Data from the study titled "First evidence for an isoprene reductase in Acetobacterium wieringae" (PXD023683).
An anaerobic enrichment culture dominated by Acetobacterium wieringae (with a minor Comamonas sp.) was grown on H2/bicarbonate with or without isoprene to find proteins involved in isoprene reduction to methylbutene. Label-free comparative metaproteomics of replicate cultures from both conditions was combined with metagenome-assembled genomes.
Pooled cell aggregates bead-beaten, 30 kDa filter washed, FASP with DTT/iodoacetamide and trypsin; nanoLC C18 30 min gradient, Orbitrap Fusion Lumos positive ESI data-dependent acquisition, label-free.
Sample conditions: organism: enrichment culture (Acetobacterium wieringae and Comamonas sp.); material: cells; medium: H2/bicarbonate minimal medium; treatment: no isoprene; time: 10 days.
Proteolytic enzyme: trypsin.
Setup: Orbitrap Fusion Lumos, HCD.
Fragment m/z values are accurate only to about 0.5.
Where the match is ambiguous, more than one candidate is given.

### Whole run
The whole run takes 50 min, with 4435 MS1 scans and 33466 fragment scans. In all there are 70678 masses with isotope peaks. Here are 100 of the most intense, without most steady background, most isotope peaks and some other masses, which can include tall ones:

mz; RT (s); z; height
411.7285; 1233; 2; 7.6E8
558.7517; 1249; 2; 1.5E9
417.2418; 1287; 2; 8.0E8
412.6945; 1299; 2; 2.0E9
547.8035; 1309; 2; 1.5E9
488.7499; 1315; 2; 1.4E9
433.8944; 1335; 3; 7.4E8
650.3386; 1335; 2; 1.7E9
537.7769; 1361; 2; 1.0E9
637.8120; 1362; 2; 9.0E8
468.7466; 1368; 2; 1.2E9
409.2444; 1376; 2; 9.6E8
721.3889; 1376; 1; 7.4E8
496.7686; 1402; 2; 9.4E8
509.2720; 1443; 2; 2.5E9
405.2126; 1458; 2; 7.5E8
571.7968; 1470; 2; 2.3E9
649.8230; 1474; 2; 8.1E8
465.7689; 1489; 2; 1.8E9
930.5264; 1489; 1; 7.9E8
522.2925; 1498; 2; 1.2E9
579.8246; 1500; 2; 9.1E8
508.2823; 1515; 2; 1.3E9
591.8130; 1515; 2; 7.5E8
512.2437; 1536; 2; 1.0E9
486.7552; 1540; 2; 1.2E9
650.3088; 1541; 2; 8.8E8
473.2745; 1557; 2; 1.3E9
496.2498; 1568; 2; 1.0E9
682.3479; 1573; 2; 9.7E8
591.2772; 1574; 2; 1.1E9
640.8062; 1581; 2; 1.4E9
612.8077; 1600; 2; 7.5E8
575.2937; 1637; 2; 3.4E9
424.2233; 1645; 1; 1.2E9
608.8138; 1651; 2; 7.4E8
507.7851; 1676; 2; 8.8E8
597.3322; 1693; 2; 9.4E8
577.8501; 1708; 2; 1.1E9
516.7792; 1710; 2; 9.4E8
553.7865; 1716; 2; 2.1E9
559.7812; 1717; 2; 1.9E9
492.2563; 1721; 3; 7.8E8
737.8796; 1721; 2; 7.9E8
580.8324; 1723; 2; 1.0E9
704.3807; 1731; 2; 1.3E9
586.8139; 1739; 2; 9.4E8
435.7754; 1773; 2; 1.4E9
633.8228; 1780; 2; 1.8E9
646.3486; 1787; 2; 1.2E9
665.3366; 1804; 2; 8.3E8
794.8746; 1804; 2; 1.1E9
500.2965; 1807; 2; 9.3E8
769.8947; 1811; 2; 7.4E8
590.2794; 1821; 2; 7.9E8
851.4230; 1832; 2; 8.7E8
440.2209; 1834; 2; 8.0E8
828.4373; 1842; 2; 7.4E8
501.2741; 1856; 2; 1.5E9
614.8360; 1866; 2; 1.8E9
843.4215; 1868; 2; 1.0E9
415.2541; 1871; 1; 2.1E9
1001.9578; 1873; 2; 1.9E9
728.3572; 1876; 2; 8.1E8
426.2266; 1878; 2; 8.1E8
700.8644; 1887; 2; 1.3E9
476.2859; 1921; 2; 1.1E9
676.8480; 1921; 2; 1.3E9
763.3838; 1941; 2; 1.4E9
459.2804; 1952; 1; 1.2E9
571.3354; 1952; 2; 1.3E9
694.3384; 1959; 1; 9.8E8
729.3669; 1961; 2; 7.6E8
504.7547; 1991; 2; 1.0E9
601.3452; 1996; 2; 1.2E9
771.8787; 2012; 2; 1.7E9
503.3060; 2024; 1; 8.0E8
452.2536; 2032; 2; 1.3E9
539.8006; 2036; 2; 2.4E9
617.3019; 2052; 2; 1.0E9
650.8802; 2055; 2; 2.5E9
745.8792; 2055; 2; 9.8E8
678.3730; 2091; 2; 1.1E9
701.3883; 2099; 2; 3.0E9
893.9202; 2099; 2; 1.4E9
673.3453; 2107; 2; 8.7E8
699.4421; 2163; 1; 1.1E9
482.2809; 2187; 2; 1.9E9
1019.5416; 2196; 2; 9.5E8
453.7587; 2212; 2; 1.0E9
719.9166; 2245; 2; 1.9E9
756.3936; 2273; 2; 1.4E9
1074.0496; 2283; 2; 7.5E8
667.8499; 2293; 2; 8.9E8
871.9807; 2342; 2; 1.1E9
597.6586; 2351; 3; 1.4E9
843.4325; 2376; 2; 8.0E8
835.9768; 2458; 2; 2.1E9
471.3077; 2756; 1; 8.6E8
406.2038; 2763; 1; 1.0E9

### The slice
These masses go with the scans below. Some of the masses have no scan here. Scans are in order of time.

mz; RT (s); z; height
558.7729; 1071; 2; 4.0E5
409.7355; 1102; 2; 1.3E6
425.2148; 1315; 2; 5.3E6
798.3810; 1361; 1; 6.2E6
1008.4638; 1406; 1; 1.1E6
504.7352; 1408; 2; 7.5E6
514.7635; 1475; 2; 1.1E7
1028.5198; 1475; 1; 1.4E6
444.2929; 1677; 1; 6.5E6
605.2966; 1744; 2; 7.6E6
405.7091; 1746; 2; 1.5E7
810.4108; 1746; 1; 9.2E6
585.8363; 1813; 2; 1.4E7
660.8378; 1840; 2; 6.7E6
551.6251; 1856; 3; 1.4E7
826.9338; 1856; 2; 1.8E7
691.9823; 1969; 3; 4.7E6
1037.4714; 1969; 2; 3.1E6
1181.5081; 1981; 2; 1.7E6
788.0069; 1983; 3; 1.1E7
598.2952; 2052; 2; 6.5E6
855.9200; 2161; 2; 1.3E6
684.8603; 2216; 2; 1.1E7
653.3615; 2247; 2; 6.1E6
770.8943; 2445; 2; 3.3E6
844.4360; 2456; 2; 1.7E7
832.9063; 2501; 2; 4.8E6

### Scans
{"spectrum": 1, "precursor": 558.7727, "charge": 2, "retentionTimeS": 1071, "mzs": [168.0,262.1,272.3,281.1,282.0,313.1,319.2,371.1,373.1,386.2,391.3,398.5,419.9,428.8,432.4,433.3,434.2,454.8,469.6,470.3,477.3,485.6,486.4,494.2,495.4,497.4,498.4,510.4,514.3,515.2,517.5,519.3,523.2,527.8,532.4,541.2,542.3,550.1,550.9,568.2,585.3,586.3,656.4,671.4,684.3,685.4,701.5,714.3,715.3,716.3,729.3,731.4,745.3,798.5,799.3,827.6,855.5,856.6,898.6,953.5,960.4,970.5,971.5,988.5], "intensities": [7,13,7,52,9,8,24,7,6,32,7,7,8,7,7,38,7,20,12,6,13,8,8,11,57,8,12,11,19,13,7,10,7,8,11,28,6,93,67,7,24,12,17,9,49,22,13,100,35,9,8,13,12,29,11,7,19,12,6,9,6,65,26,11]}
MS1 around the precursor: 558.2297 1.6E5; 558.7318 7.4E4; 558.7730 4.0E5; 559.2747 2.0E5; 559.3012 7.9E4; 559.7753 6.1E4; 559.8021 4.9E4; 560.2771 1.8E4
Fragment assignments:
y2+	262.1
y3+	319.2
y4+	433.3
y5+	532.4
y7+	731.4
y9+	960.4
b3+	386.2
b4+	514.3
b5+	585.3
b6+	684.3
b7+	798.5
b8+	855.5
b9+	970.5
b9-NH3+	953.5
a6+	656.4
a8+	827.6
precursor-H2O++	550.1
y4+ iso1	434.2
b5+ iso1	586.3
b6+ iso1	685.4
b7+ iso1	799.3
b8+ iso1	856.6
b9+ iso1	971.5
Best candidate: RNDQAVNGDK
Confidence in the match: 0.99
Competing matches: nothing close

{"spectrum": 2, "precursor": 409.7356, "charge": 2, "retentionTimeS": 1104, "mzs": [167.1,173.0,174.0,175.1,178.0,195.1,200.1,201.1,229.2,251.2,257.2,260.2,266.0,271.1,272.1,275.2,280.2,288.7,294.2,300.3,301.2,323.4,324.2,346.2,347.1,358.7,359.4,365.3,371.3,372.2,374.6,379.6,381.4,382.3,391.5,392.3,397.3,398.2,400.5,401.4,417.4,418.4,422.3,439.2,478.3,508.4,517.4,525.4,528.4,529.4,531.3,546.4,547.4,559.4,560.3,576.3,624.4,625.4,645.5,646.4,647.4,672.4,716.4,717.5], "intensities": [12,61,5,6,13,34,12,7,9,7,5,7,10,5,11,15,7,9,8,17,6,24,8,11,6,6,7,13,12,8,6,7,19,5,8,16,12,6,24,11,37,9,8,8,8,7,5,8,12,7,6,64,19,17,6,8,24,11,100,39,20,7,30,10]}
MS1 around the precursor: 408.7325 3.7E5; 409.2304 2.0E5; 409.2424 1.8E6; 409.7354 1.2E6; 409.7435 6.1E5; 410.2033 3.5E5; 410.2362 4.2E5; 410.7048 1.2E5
Fragment assignments: none
Best candidate: none found

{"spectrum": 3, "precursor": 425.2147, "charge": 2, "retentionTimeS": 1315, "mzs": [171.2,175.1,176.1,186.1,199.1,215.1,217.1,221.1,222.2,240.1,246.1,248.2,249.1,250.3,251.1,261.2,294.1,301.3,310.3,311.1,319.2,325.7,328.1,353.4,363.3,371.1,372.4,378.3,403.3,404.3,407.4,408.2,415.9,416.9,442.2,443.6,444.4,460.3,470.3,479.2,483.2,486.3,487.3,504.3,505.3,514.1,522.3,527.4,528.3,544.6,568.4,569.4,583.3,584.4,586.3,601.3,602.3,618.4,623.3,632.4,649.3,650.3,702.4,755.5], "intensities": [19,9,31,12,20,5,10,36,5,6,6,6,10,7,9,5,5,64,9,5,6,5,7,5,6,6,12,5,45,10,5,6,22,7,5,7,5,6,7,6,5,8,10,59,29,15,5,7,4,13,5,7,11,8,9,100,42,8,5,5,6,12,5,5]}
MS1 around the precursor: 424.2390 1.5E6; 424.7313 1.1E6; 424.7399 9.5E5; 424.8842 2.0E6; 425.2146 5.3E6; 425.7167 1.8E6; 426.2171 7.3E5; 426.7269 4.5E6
Fragment assignments:
y1+	175.1
y4+	403.3
y5+	504.3
y6+	601.3
y6++	301.3
y7+	702.4
b2+	249.1
y6-H2O+	583.3
a2+	221.1
y4+ iso1	404.3
y6+ iso1	602.3
Best candidate: FTPTGGNR
Confidence in the match: 0.80
Competing matches: nothing close

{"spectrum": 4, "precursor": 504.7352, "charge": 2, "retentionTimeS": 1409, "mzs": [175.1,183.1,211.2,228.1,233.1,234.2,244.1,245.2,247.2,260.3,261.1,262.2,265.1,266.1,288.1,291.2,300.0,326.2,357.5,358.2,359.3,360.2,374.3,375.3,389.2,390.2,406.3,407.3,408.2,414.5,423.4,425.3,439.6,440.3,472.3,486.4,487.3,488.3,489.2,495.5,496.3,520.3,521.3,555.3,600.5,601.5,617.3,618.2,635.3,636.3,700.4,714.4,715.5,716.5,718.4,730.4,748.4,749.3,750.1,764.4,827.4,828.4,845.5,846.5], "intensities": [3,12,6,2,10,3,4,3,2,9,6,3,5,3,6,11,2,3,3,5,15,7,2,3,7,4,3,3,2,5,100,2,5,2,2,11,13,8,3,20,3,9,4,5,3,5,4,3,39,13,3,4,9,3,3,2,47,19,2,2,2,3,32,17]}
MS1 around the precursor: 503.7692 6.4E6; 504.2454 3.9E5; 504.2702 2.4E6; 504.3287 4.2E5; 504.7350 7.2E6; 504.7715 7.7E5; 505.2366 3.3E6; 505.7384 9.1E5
Fragment assignments:
y2+	234.2
y3+	291.2
y4+	406.3
y5+	520.3
y6+	635.3
y7+	748.4
y8+	845.5
y8++	423.4
b3+	374.3
b6+	718.4
y4-NH3+	389.2
y6-H2O+	617.3
y7-H2O+	730.4
y8-H2O+	827.4
y8-NH3+	828.4
a2+	233.1
y5+ iso1	521.3
y6+ iso1	636.3
y7+ iso1	749.3
y8+ iso1	846.5
Best candidate: YPIDNDGSK
Confidence in the match: 0.99
Competing matches: nothing close

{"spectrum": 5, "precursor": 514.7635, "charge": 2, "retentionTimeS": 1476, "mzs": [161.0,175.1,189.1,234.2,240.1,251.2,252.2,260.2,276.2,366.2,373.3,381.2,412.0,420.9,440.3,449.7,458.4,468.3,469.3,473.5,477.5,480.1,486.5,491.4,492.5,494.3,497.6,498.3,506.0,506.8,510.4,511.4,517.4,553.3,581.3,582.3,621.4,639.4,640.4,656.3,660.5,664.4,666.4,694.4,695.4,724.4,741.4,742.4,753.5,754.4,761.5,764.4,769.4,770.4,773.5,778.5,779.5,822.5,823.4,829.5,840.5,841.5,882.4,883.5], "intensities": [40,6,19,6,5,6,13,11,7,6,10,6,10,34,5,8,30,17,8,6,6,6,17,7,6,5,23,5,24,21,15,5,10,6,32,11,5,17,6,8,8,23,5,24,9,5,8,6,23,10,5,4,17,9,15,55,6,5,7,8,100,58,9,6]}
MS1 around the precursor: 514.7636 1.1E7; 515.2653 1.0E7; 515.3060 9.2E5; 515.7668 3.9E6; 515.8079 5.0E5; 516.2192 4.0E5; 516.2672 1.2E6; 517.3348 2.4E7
Fragment assignments:
y2+	260.2
y3+	373.3
y4+	510.4
y5+	639.4
y6+	753.5
y7+	840.5
y7++	420.9
y8++	486.5
b2+	189.1
b3+	276.2
b6+	656.3
b7+	769.4
b8+	882.4
y5-H2O+	621.4
y7-H2O+	822.5
y7-NH3+	823.4
a2+	161.0
a7+	741.4
precursor-H2O++	506.0
y4+ iso1	511.4
y5+ iso1	640.4
y6+ iso1	754.4
b7+ iso1	770.4
y7+ iso1	841.5
b8+ iso1	883.5
Best candidate: GMSNEHLIK
Confidence in the match: 0.99
Competing matches: nothing close

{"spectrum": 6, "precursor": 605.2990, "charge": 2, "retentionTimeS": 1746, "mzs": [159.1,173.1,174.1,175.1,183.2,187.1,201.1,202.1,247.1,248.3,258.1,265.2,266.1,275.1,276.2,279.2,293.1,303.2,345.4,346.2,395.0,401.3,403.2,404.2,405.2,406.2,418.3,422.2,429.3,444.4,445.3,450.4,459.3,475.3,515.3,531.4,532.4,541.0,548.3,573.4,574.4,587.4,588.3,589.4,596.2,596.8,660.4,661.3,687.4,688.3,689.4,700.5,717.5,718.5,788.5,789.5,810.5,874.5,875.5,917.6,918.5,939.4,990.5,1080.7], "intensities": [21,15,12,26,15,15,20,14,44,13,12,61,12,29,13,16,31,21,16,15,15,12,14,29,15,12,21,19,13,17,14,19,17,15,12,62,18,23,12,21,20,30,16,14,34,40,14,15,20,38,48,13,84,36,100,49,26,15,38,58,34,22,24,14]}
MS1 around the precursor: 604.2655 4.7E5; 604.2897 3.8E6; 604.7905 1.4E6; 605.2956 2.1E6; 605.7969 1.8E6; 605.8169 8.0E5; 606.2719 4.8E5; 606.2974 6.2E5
Fragment assignments:
y2+	303.2
y3+	418.3
y4+	531.4
y5+	717.5
y6+	788.5
y6++	395.0
y7+	917.6
y7++	459.3
y8+	1080.7
y8++	541.0
b2+	293.1
b3+	422.2
y3-NH3+	401.3
b2-H2O+	275.1
b3-H2O+	404.2
b4-H2O+	475.3
b5-H2O+	661.3
a2+	265.2
precursor-H2O++	596.2
imm W	159.1
y4+ iso1	532.4
y5+ iso1	718.5
y6+ iso1	789.5
y7+ iso1	918.5
Best candidate: EYEAWLDRK
Confidence in the match: 0.99
Competing matches: nothing close

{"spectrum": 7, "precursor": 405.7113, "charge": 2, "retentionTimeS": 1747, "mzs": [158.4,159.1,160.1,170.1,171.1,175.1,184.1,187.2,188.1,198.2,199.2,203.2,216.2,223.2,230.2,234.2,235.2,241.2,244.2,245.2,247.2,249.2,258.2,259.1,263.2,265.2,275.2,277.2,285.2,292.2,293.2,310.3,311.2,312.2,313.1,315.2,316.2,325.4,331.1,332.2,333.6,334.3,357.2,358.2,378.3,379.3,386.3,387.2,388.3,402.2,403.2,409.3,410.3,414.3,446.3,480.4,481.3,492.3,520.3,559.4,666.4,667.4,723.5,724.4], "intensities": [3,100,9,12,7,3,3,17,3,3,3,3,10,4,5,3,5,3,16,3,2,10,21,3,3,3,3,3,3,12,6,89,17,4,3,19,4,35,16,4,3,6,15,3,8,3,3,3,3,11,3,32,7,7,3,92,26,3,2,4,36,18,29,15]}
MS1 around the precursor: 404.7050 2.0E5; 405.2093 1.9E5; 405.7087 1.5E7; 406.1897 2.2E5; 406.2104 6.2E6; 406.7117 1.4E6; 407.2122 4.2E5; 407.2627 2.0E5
Fragment assignments:
y2+	310.3
y3+	409.3
y4+	480.4
y5+	666.4
y6+	723.5
b3+	331.1
b4+	402.2
y2-H2O+	292.2
imm W	159.1
b4+ iso1	403.2
y3+ iso1	410.3
y4+ iso1	481.3
y5+ iso1	667.4
y6+ iso1	724.4
Best candidate: SGWAVYK
Confidence in the match: 0.99
Competing matches: nothing close

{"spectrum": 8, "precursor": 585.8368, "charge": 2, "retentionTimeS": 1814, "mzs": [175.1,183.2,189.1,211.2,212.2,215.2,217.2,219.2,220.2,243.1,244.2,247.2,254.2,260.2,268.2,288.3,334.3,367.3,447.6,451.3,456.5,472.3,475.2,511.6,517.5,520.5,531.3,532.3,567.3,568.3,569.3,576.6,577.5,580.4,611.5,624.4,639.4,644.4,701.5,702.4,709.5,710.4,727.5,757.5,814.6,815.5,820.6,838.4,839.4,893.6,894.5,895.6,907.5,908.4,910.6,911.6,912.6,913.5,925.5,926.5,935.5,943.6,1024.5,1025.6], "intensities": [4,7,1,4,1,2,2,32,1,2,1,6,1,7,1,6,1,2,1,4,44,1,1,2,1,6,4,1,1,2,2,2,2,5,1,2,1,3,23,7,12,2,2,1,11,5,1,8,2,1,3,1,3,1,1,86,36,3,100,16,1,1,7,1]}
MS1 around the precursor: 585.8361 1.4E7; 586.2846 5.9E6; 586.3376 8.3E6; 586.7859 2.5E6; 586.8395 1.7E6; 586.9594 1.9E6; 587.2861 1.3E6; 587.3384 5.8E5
Fragment assignments:
y1+	175.1
y2+	288.3
y4+	531.3
y5+	644.4
y6+	701.5
y7+	814.6
y8+	911.6
y8++	456.5
y9++	520.5
b2+	260.2
y8-NH3+	894.5
y4+ iso1	532.3
y6+ iso1	702.4
y7+ iso1	815.5
y8-NH3+ iso1	895.6
y8+ iso1	912.6
Best candidate: MKPLGLNEIR
Confidence in the match: 0.99
Competing matches: nothing close

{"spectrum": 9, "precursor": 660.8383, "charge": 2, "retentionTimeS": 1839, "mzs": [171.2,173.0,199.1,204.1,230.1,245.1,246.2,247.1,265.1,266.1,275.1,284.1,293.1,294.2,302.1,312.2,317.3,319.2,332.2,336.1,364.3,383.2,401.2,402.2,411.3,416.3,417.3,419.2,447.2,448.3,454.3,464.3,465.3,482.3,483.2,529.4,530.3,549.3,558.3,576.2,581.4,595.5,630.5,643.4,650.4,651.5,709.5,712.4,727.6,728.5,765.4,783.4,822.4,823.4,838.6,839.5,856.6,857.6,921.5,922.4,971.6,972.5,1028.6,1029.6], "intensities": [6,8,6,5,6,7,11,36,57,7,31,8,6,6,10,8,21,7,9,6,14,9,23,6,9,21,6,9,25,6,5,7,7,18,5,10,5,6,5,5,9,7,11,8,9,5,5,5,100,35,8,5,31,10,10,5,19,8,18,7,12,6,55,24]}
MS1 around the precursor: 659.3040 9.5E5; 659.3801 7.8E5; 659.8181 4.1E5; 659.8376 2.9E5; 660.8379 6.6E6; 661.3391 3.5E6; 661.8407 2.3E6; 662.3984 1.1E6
Fragment assignments:
y2+	246.2
y3+	317.3
y4+	416.3
y5+	529.4
y6+	630.5
y7+	727.6
y7++	364.3
y8+	856.6
y9+	971.6
y10+	1028.6
b2+	293.1
y7-H2O+	709.5
y8-H2O+	838.6
b2-H2O+	275.1
b3-H2O+	332.2
b4-H2O+	447.2
b5-H2O+	576.2
a2+	265.1
y4+ iso1	417.3
b4-H2O+ iso1	448.3
y7+ iso1	728.5
y8+ iso1	857.6
y9+ iso1	972.5
y10+ iso1	1029.6
Best candidate: EYGDEPTIVAVK
Confidence in the match: 0.99
Competing matches: nothing close

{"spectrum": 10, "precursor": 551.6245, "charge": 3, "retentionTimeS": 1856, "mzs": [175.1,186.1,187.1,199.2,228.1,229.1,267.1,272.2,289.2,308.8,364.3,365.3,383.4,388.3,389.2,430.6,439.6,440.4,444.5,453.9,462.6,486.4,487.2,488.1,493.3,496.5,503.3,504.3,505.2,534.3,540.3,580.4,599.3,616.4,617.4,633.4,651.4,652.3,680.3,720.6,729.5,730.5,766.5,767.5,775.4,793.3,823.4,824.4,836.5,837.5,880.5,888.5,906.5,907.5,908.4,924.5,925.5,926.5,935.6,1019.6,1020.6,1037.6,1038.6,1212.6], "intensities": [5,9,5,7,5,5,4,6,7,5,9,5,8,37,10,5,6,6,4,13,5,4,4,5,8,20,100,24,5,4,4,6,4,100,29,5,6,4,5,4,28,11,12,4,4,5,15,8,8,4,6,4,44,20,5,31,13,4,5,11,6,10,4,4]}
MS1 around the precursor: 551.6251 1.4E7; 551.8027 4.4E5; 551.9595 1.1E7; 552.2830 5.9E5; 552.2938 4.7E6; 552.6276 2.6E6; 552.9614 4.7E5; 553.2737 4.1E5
Fragment assignments:
y1+	175.1
y2+	289.2
y3+	388.3
y4+	503.3
y5+	616.4
y5++	308.8
y6+	729.5
y8++	444.5
b3+	364.3
b4+	493.3
b5+	580.4
b6+	651.4
b7+	766.5
b8+	823.4
b9+	924.5
b10+	1037.6
y2-NH3+	272.2
y5-NH3+	599.3
b9-H2O+	906.5
b9-H2O++	453.9
b10-H2O+	1019.6
a2+	199.2
y3+ iso1	389.2
y4+ iso1	504.3
y5+ iso1	617.4
y6+ iso1	730.5
b7+ iso1	767.5
b8+ iso1	824.4
b9-H2O+ iso1	907.5
b9+ iso1	925.5
b10-H2O+ iso1	1020.6
b10+ iso1	1038.6
Best candidate: LLHESADGTLLDVNR
Confidence in the match: 0.99
Competing matches: nothing close

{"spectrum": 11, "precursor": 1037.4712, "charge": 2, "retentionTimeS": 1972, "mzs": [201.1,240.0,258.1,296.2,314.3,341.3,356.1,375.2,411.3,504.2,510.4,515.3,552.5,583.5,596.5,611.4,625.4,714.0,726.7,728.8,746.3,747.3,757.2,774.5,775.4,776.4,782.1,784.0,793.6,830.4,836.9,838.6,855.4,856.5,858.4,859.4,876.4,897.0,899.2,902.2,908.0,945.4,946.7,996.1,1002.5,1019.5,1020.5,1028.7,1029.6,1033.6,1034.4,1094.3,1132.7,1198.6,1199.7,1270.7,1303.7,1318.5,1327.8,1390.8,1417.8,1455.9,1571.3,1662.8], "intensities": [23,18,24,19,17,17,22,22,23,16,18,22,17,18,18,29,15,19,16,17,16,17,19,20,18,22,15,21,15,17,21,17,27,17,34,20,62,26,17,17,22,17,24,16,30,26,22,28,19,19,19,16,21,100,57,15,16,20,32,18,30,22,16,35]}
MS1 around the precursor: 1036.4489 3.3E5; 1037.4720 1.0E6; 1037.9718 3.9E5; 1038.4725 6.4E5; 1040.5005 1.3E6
Fragment assignments:
y7+	855.4
y8+	1002.5
y10+	1198.6
y11+	1327.8
y12+	1455.9
b3+	375.2
b4+	504.2
b6+	747.3
b7+	876.4
b15++	908.0
b7-H2O+	858.4
a8+	945.4
precursor-H2O++	1028.7
y7+ iso1	856.5
y10+ iso1	1199.7
Best candidate: DMQEDKEPVFDTYDTIK
Confidence in the match: 0.99
Competing matches: nothing close

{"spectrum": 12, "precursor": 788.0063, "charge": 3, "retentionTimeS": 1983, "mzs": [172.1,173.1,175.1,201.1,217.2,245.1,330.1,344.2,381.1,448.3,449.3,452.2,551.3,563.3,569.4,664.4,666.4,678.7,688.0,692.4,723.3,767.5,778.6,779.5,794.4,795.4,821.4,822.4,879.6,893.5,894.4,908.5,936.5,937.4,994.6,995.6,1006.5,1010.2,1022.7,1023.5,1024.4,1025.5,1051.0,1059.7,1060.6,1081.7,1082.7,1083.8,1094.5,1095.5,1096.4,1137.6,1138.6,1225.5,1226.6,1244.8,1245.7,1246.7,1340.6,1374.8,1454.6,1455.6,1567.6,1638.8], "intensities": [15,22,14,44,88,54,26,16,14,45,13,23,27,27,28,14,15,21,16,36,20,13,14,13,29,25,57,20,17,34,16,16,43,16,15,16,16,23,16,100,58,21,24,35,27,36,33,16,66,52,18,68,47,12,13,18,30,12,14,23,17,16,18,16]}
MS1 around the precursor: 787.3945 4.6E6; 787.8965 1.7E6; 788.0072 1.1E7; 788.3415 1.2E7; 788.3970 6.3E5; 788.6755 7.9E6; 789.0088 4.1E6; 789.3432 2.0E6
Fragment assignments:
y1+	175.1
y3+	448.3
y4+	563.3
y5+	692.4
y6+	821.4
y7+	936.5
y8+	1023.5
y9+	1094.5
y10+	1225.5
y11+	1340.6
y12+	1454.6
y13+	1567.6
y14+	1638.8
y18++	1010.2
y19++	1059.7
b2+	245.1
b9+	908.5
b11+	1137.6
y15-H2O++	879.6
a2+	217.2
b3+ or y2-NH3+	344.2
b11++ or b6-H2O+	569.4
y3+ iso1	449.3
y6+ iso1	822.4
y7+ iso1	937.4
y8+ iso1	1024.4
y9+ iso1	1095.5
b11+ iso1	1138.6
y12+ iso1	1455.6
Best candidate: MLVAGDHAINDMASDEEDSWR
Confidence in the match: 0.99
Competing matches: nothing close

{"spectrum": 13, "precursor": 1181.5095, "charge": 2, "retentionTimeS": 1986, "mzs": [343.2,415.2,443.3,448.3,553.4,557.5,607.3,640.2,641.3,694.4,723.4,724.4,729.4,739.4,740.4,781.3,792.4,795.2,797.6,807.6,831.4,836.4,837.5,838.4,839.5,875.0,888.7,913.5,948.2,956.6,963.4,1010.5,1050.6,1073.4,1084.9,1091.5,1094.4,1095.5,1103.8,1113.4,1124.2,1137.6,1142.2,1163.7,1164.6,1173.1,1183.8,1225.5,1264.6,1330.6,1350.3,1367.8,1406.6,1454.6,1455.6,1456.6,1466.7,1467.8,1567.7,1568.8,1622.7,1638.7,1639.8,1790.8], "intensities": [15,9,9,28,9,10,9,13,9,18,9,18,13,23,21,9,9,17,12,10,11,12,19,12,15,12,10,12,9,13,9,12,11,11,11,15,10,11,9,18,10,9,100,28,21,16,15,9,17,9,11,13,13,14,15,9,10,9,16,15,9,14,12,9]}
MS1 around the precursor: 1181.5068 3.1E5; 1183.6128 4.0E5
The same neutral mass as scan 12, in a different charge state and at about the same time. The peaks in common include that scan's b11+, y3+, y10+, y12+, y13+ and y14+.
Fragment assignments:
y3+	448.3
y10+	1225.5
y12+	1454.6
y13+	1567.7
y14+	1638.7
y15++	888.7
b4+	415.2
b7+	724.4
b11+	1137.6
y2-H2O+	343.2
y12+ iso1	1455.6
y13+ iso1	1568.8
y14+ iso1	1639.8
Best candidate: MLVAGDHAINDMASDEEDSWR
Confidence in the match: 0.90
Competing matches: nothing close

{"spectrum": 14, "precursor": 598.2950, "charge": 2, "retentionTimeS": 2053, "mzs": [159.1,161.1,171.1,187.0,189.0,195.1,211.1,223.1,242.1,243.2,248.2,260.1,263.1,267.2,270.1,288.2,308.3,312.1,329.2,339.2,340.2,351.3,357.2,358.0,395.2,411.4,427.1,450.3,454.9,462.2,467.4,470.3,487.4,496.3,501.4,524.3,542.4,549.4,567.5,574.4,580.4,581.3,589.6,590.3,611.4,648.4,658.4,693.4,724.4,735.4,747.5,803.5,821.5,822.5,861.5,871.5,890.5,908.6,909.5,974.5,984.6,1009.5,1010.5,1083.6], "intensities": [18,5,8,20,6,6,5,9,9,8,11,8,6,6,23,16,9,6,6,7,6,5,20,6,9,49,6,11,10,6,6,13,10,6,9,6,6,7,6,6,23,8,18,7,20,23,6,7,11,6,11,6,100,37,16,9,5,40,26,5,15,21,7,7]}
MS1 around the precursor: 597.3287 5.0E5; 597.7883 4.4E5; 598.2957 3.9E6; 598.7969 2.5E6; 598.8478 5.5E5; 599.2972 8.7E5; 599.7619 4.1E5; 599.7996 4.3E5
Fragment assignments:
y2+	248.2
y3+	395.2
y4+	524.3
y5+	611.4
y6+	724.4
y7+	821.5
y7++	411.4
y8+	908.6
y8++	454.9
y9+	1009.5
b2+	187.0
b3+	288.2
y7-H2O+	803.5
y8-H2O+	890.5
b3-H2O+	270.1
b4-H2O+	357.2
a2+	159.1
a3+	260.1
precursor-H2O++	589.6
b4-H2O+ iso1	358.0
y7+ iso1	822.5
y8+ iso1	909.5
y9+ iso1	1010.5
Best candidate: DATSPLSEFTK
Confidence in the match: 0.99
Competing matches: nothing close

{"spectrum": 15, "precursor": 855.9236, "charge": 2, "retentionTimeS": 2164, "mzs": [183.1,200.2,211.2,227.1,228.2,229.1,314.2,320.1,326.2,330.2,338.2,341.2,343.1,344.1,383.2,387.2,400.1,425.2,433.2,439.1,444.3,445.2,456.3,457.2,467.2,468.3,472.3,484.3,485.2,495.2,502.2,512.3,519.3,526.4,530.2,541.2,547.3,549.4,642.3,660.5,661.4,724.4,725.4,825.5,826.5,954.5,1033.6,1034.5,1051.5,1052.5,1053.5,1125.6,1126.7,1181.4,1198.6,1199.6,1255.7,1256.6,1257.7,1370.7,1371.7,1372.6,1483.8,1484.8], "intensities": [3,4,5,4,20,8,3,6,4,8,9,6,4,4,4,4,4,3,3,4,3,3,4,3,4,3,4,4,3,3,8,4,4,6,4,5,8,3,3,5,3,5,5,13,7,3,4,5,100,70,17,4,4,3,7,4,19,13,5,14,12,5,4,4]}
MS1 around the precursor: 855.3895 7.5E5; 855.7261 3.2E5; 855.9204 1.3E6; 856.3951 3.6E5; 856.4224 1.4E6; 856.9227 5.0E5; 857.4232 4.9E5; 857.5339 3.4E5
Fragment assignments:
y2+	338.2
y3+	467.2
y6+	724.4
y7+	825.5
y8+	954.5
y9+	1051.5
y9++	526.4
y10+	1198.6
y11+	1255.7
y12+	1370.7
y13+	1483.8
b2+	228.2
b3+	341.2
b4+	456.3
b6+	660.5
y2-H2O+	320.1
y9-H2O+	1033.6
y9-NH3+	1034.5
b2-NH3+	211.2
b5-H2O+	495.2
b6-H2O+	642.3
a2+	200.2
y7+ iso1	826.5
y9+ iso1	1052.5
y10+ iso1	1199.6
y11+ iso1	1256.6
y12+ iso1	1371.7
y13+ iso1	1484.8
Best candidate: INLDGFPETGSIEYR
Confidence in the match: 0.99
Competing matches: nothing close

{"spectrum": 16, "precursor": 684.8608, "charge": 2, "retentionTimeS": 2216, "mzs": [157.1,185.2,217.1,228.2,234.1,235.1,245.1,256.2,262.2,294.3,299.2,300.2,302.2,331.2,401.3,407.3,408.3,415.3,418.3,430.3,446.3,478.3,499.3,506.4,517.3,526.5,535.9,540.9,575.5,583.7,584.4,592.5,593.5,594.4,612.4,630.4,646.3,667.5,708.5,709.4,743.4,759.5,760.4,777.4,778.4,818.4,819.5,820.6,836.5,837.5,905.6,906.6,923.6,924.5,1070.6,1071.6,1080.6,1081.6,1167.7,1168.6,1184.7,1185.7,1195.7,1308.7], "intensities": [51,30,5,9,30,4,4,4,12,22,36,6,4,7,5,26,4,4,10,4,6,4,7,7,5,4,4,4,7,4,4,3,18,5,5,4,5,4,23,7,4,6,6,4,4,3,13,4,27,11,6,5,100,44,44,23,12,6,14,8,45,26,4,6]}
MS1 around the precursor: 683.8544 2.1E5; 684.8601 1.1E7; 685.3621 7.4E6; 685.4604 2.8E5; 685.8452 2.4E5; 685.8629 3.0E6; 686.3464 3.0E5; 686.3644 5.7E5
Fragment assignments:
y2+	294.3
y3+	407.3
y4+	506.4
y5+	593.5
y6+	708.5
y7+	836.5
y8+	923.6
y9+	1070.6
y9++	535.9
y10+	1184.7
b2+	185.2
b3+	299.2
b4+	446.3
y5-H2O+	575.5
y7-H2O+	818.4
y7-NH3+	819.5
y8-H2O+	905.6
y10-NH3+	1167.7
b7-NH3+	759.5
a2+	157.1
a4+	418.3
y3+ iso1	408.3
y5+ iso1	594.4
y6+ iso1	709.4
y7-NH3+ iso1	820.6
y7+ iso1	837.5
y8+ iso1	924.5
y9+ iso1	1071.6
y10-NH3+ iso1	1168.6
y10+ iso1	1185.7
Best candidate: ALNFSQDSVLFK
Confidence in the match: 0.99
Competing matches: nothing close

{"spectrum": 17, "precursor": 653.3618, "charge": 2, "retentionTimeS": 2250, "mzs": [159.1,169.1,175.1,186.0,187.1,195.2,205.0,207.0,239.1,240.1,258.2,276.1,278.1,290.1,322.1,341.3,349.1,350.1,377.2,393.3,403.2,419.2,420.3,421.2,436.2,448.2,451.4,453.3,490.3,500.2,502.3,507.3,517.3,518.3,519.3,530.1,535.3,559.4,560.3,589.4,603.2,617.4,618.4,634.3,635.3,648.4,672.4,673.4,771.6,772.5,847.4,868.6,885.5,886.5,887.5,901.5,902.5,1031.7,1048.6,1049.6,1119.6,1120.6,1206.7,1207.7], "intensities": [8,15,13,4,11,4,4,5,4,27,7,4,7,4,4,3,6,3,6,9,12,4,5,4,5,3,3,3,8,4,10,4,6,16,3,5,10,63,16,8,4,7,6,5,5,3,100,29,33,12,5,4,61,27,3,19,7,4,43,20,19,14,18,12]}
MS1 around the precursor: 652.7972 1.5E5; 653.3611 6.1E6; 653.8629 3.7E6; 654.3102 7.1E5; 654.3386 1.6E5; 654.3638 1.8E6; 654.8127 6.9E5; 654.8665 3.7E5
Fragment assignments:
y1+	175.1
y2+	290.1
y4+	502.3
y5+	559.4
y6+	672.4
y7+	771.6
y8+	885.5
y9+	1048.6
y10+	1119.6
y11+	1206.7
b2+	187.1
b3+	258.2
b4+	421.2
b5+	535.3
b6+	634.3
y8-NH3+	868.6
b2-H2O+	169.1
b3-H2O+	240.1
b5-H2O+	517.3
b5-NH3+	518.3
b6-NH3+	617.4
a2+	159.1
a4+	393.3
a5+	507.3
b4-H2O+ or y3+	403.2
b5-NH3+ iso1	519.3
y5+ iso1	560.3
y6+ iso1	673.4
y7+ iso1	772.5
y9+ iso1	1049.6
y10+ iso1	1120.6
y11+ iso1	1207.7
Best candidate: VSAYNVLGVIDR
Confidence in the match: 0.99
Competing matches: nothing close

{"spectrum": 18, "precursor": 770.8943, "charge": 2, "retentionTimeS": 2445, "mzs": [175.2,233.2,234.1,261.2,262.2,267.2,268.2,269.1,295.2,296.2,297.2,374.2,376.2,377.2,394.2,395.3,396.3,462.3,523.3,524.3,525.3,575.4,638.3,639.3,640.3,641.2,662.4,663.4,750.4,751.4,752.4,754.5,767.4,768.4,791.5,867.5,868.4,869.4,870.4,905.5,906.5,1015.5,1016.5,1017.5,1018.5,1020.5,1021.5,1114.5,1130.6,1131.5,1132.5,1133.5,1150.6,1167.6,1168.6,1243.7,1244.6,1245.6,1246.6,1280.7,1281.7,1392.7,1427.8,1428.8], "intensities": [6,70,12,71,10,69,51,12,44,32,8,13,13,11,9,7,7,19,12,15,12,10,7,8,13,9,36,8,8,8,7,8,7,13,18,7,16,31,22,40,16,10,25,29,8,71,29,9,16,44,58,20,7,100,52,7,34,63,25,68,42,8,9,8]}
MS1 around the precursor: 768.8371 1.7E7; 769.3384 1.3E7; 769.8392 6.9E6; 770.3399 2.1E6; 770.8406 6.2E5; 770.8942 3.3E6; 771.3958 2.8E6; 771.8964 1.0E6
Fragment assignments:
y1+	175.2
y4+	462.3
y5+	575.4
y6+	662.4
y7+	791.5
y7++	396.3
y8+	905.5
y9+	1020.5
y10+	1167.6
y11+	1280.7
y12+	1427.8
b2+	261.2
b3+	374.2
b6+	750.4
y10-NH3+	1150.6
a2+	233.2
y6+ iso1	663.4
y8+ iso1	906.5
y9+ iso1	1021.5
y10+ iso1	1168.6
y11+ iso1	1281.7
y12+ iso1	1428.8
Best candidate: IFLFDNESLGMVR
Confidence in the match: 0.99
Competing matches: nothing close

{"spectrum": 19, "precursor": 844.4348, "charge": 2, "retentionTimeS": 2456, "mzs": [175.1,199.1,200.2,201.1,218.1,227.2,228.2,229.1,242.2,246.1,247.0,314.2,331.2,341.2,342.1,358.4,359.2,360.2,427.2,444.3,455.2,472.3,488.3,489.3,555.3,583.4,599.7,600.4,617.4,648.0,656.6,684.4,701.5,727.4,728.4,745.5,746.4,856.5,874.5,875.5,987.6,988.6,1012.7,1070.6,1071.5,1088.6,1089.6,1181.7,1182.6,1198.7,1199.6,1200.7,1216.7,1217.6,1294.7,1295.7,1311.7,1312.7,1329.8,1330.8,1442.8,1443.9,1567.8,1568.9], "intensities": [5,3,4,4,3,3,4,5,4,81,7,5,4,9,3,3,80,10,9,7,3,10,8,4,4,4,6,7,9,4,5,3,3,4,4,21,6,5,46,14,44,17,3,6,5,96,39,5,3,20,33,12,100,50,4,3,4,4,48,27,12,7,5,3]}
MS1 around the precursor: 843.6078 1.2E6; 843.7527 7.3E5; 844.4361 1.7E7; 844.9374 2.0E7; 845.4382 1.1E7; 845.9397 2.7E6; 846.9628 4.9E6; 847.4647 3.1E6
Fragment assignments:
y1+	175.1
y4+	488.3
y5+	617.4
y6+	745.5
y7+	874.5
y8+	987.6
y9+	1088.6
y10+	1216.7
y11+	1329.8
y12+	1442.8
b3+	359.2
b4+	472.3
b6+	701.5
b10+	1200.7
y6-H2O+	727.4
y7-H2O+	856.5
y9-H2O+	1070.6
y10-H2O+	1198.7
y10-NH3+	1199.6
b2-NH3+	229.1
b3-H2O+	341.2
b4-NH3+	455.2
b5-NH3+	583.4
b6-NH3+	684.4
a2+	218.1
a3+	331.2
a4+	444.3
b2+ or y2+	246.1
b3+ iso1	360.2
y6+ iso1	746.4
y7+ iso1	875.5
y8+ iso1	988.6
y9+ iso1	1089.6
y10+ iso1	1217.6
y11+ iso1	1330.8
y12+ iso1	1443.9
Best candidate: MNLLQTLEQEEIAR
Confidence in the match: 0.98
Competing matches: nothing close

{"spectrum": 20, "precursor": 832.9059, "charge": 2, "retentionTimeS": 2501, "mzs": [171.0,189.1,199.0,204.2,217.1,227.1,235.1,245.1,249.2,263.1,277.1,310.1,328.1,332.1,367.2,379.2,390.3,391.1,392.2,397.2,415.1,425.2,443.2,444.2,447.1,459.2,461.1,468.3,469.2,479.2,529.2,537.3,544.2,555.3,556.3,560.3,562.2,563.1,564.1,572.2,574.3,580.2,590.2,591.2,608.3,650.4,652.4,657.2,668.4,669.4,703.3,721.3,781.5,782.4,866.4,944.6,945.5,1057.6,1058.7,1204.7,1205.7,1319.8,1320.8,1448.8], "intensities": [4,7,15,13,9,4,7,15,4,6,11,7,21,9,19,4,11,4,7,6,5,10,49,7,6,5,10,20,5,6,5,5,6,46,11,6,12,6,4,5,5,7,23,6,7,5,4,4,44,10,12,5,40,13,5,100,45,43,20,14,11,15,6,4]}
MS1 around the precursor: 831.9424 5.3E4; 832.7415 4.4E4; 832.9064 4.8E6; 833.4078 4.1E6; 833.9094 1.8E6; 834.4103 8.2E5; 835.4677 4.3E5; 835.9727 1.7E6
Fragment assignments:
y2+	204.2
y3+	367.2
y4+	468.3
y5+	555.3
y6+	668.4
y7+	781.5
y8+	944.6
y9+	1057.6
y9++	529.2
y10+	1204.7
y11+	1319.8
y12+	1448.8
b2+	217.1
b4+	461.1
b5+	608.3
b6+	721.3
y5-H2O+	537.3
y6-H2O+	650.4
b2-H2O+	199.0
b3-H2O+	328.1
b4-H2O+	443.2
b5-H2O+	590.2
b6-H2O+	703.3
b7-H2O+	866.4
a2+	189.1
a5+	580.2
y4+ iso1	469.2
y5+ iso1	556.3
y6+ iso1	669.4
y7+ iso1	782.4
y8+ iso1	945.5
y9+ iso1	1058.7
y10+ iso1	1205.7
y11+ iso1	1320.8
Best candidate: ESEDFIYLLSTYGK
Confidence in the match: 0.99
Competing matches: nothing close

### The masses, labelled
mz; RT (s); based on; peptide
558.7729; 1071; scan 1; RNDQAVNGDK
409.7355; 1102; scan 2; unknown
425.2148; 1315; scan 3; FTPTGGNR (uncertain)
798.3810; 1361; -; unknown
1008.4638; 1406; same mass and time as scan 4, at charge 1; YPIDNDGSK
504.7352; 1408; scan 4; YPIDNDGSK
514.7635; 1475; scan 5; GMSNEHLIK
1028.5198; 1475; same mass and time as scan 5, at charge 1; GMSNEHLIK
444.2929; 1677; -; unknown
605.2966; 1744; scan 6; EYEAWLDRK
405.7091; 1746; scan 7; SGWAVYK
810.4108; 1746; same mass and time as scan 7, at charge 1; SGWAVYK
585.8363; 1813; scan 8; MKPLGLNEIR
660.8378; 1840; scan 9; EYGDEPTIVAVK
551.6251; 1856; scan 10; LLHESADGTLLDVNR
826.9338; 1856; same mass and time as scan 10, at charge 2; LLHESADGTLLDVNR
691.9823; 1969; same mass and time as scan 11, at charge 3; DMQEDKEPVFDTYDTIK
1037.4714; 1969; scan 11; DMQEDKEPVFDTYDTIK
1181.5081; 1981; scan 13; MLVAGDHAINDMASDEEDSWR
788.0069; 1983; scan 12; MLVAGDHAINDMASDEEDSWR
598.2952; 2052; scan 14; DATSPLSEFTK
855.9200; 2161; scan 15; INLDGFPETGSIEYR
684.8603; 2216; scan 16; ALNFSQDSVLFK
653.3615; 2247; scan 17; VSAYNVLGVIDR
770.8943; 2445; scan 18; IFLFDNESLGMVR
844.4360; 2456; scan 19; MNLLQTLEQEEIAR
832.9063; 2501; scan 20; ESEDFIYLLSTYGK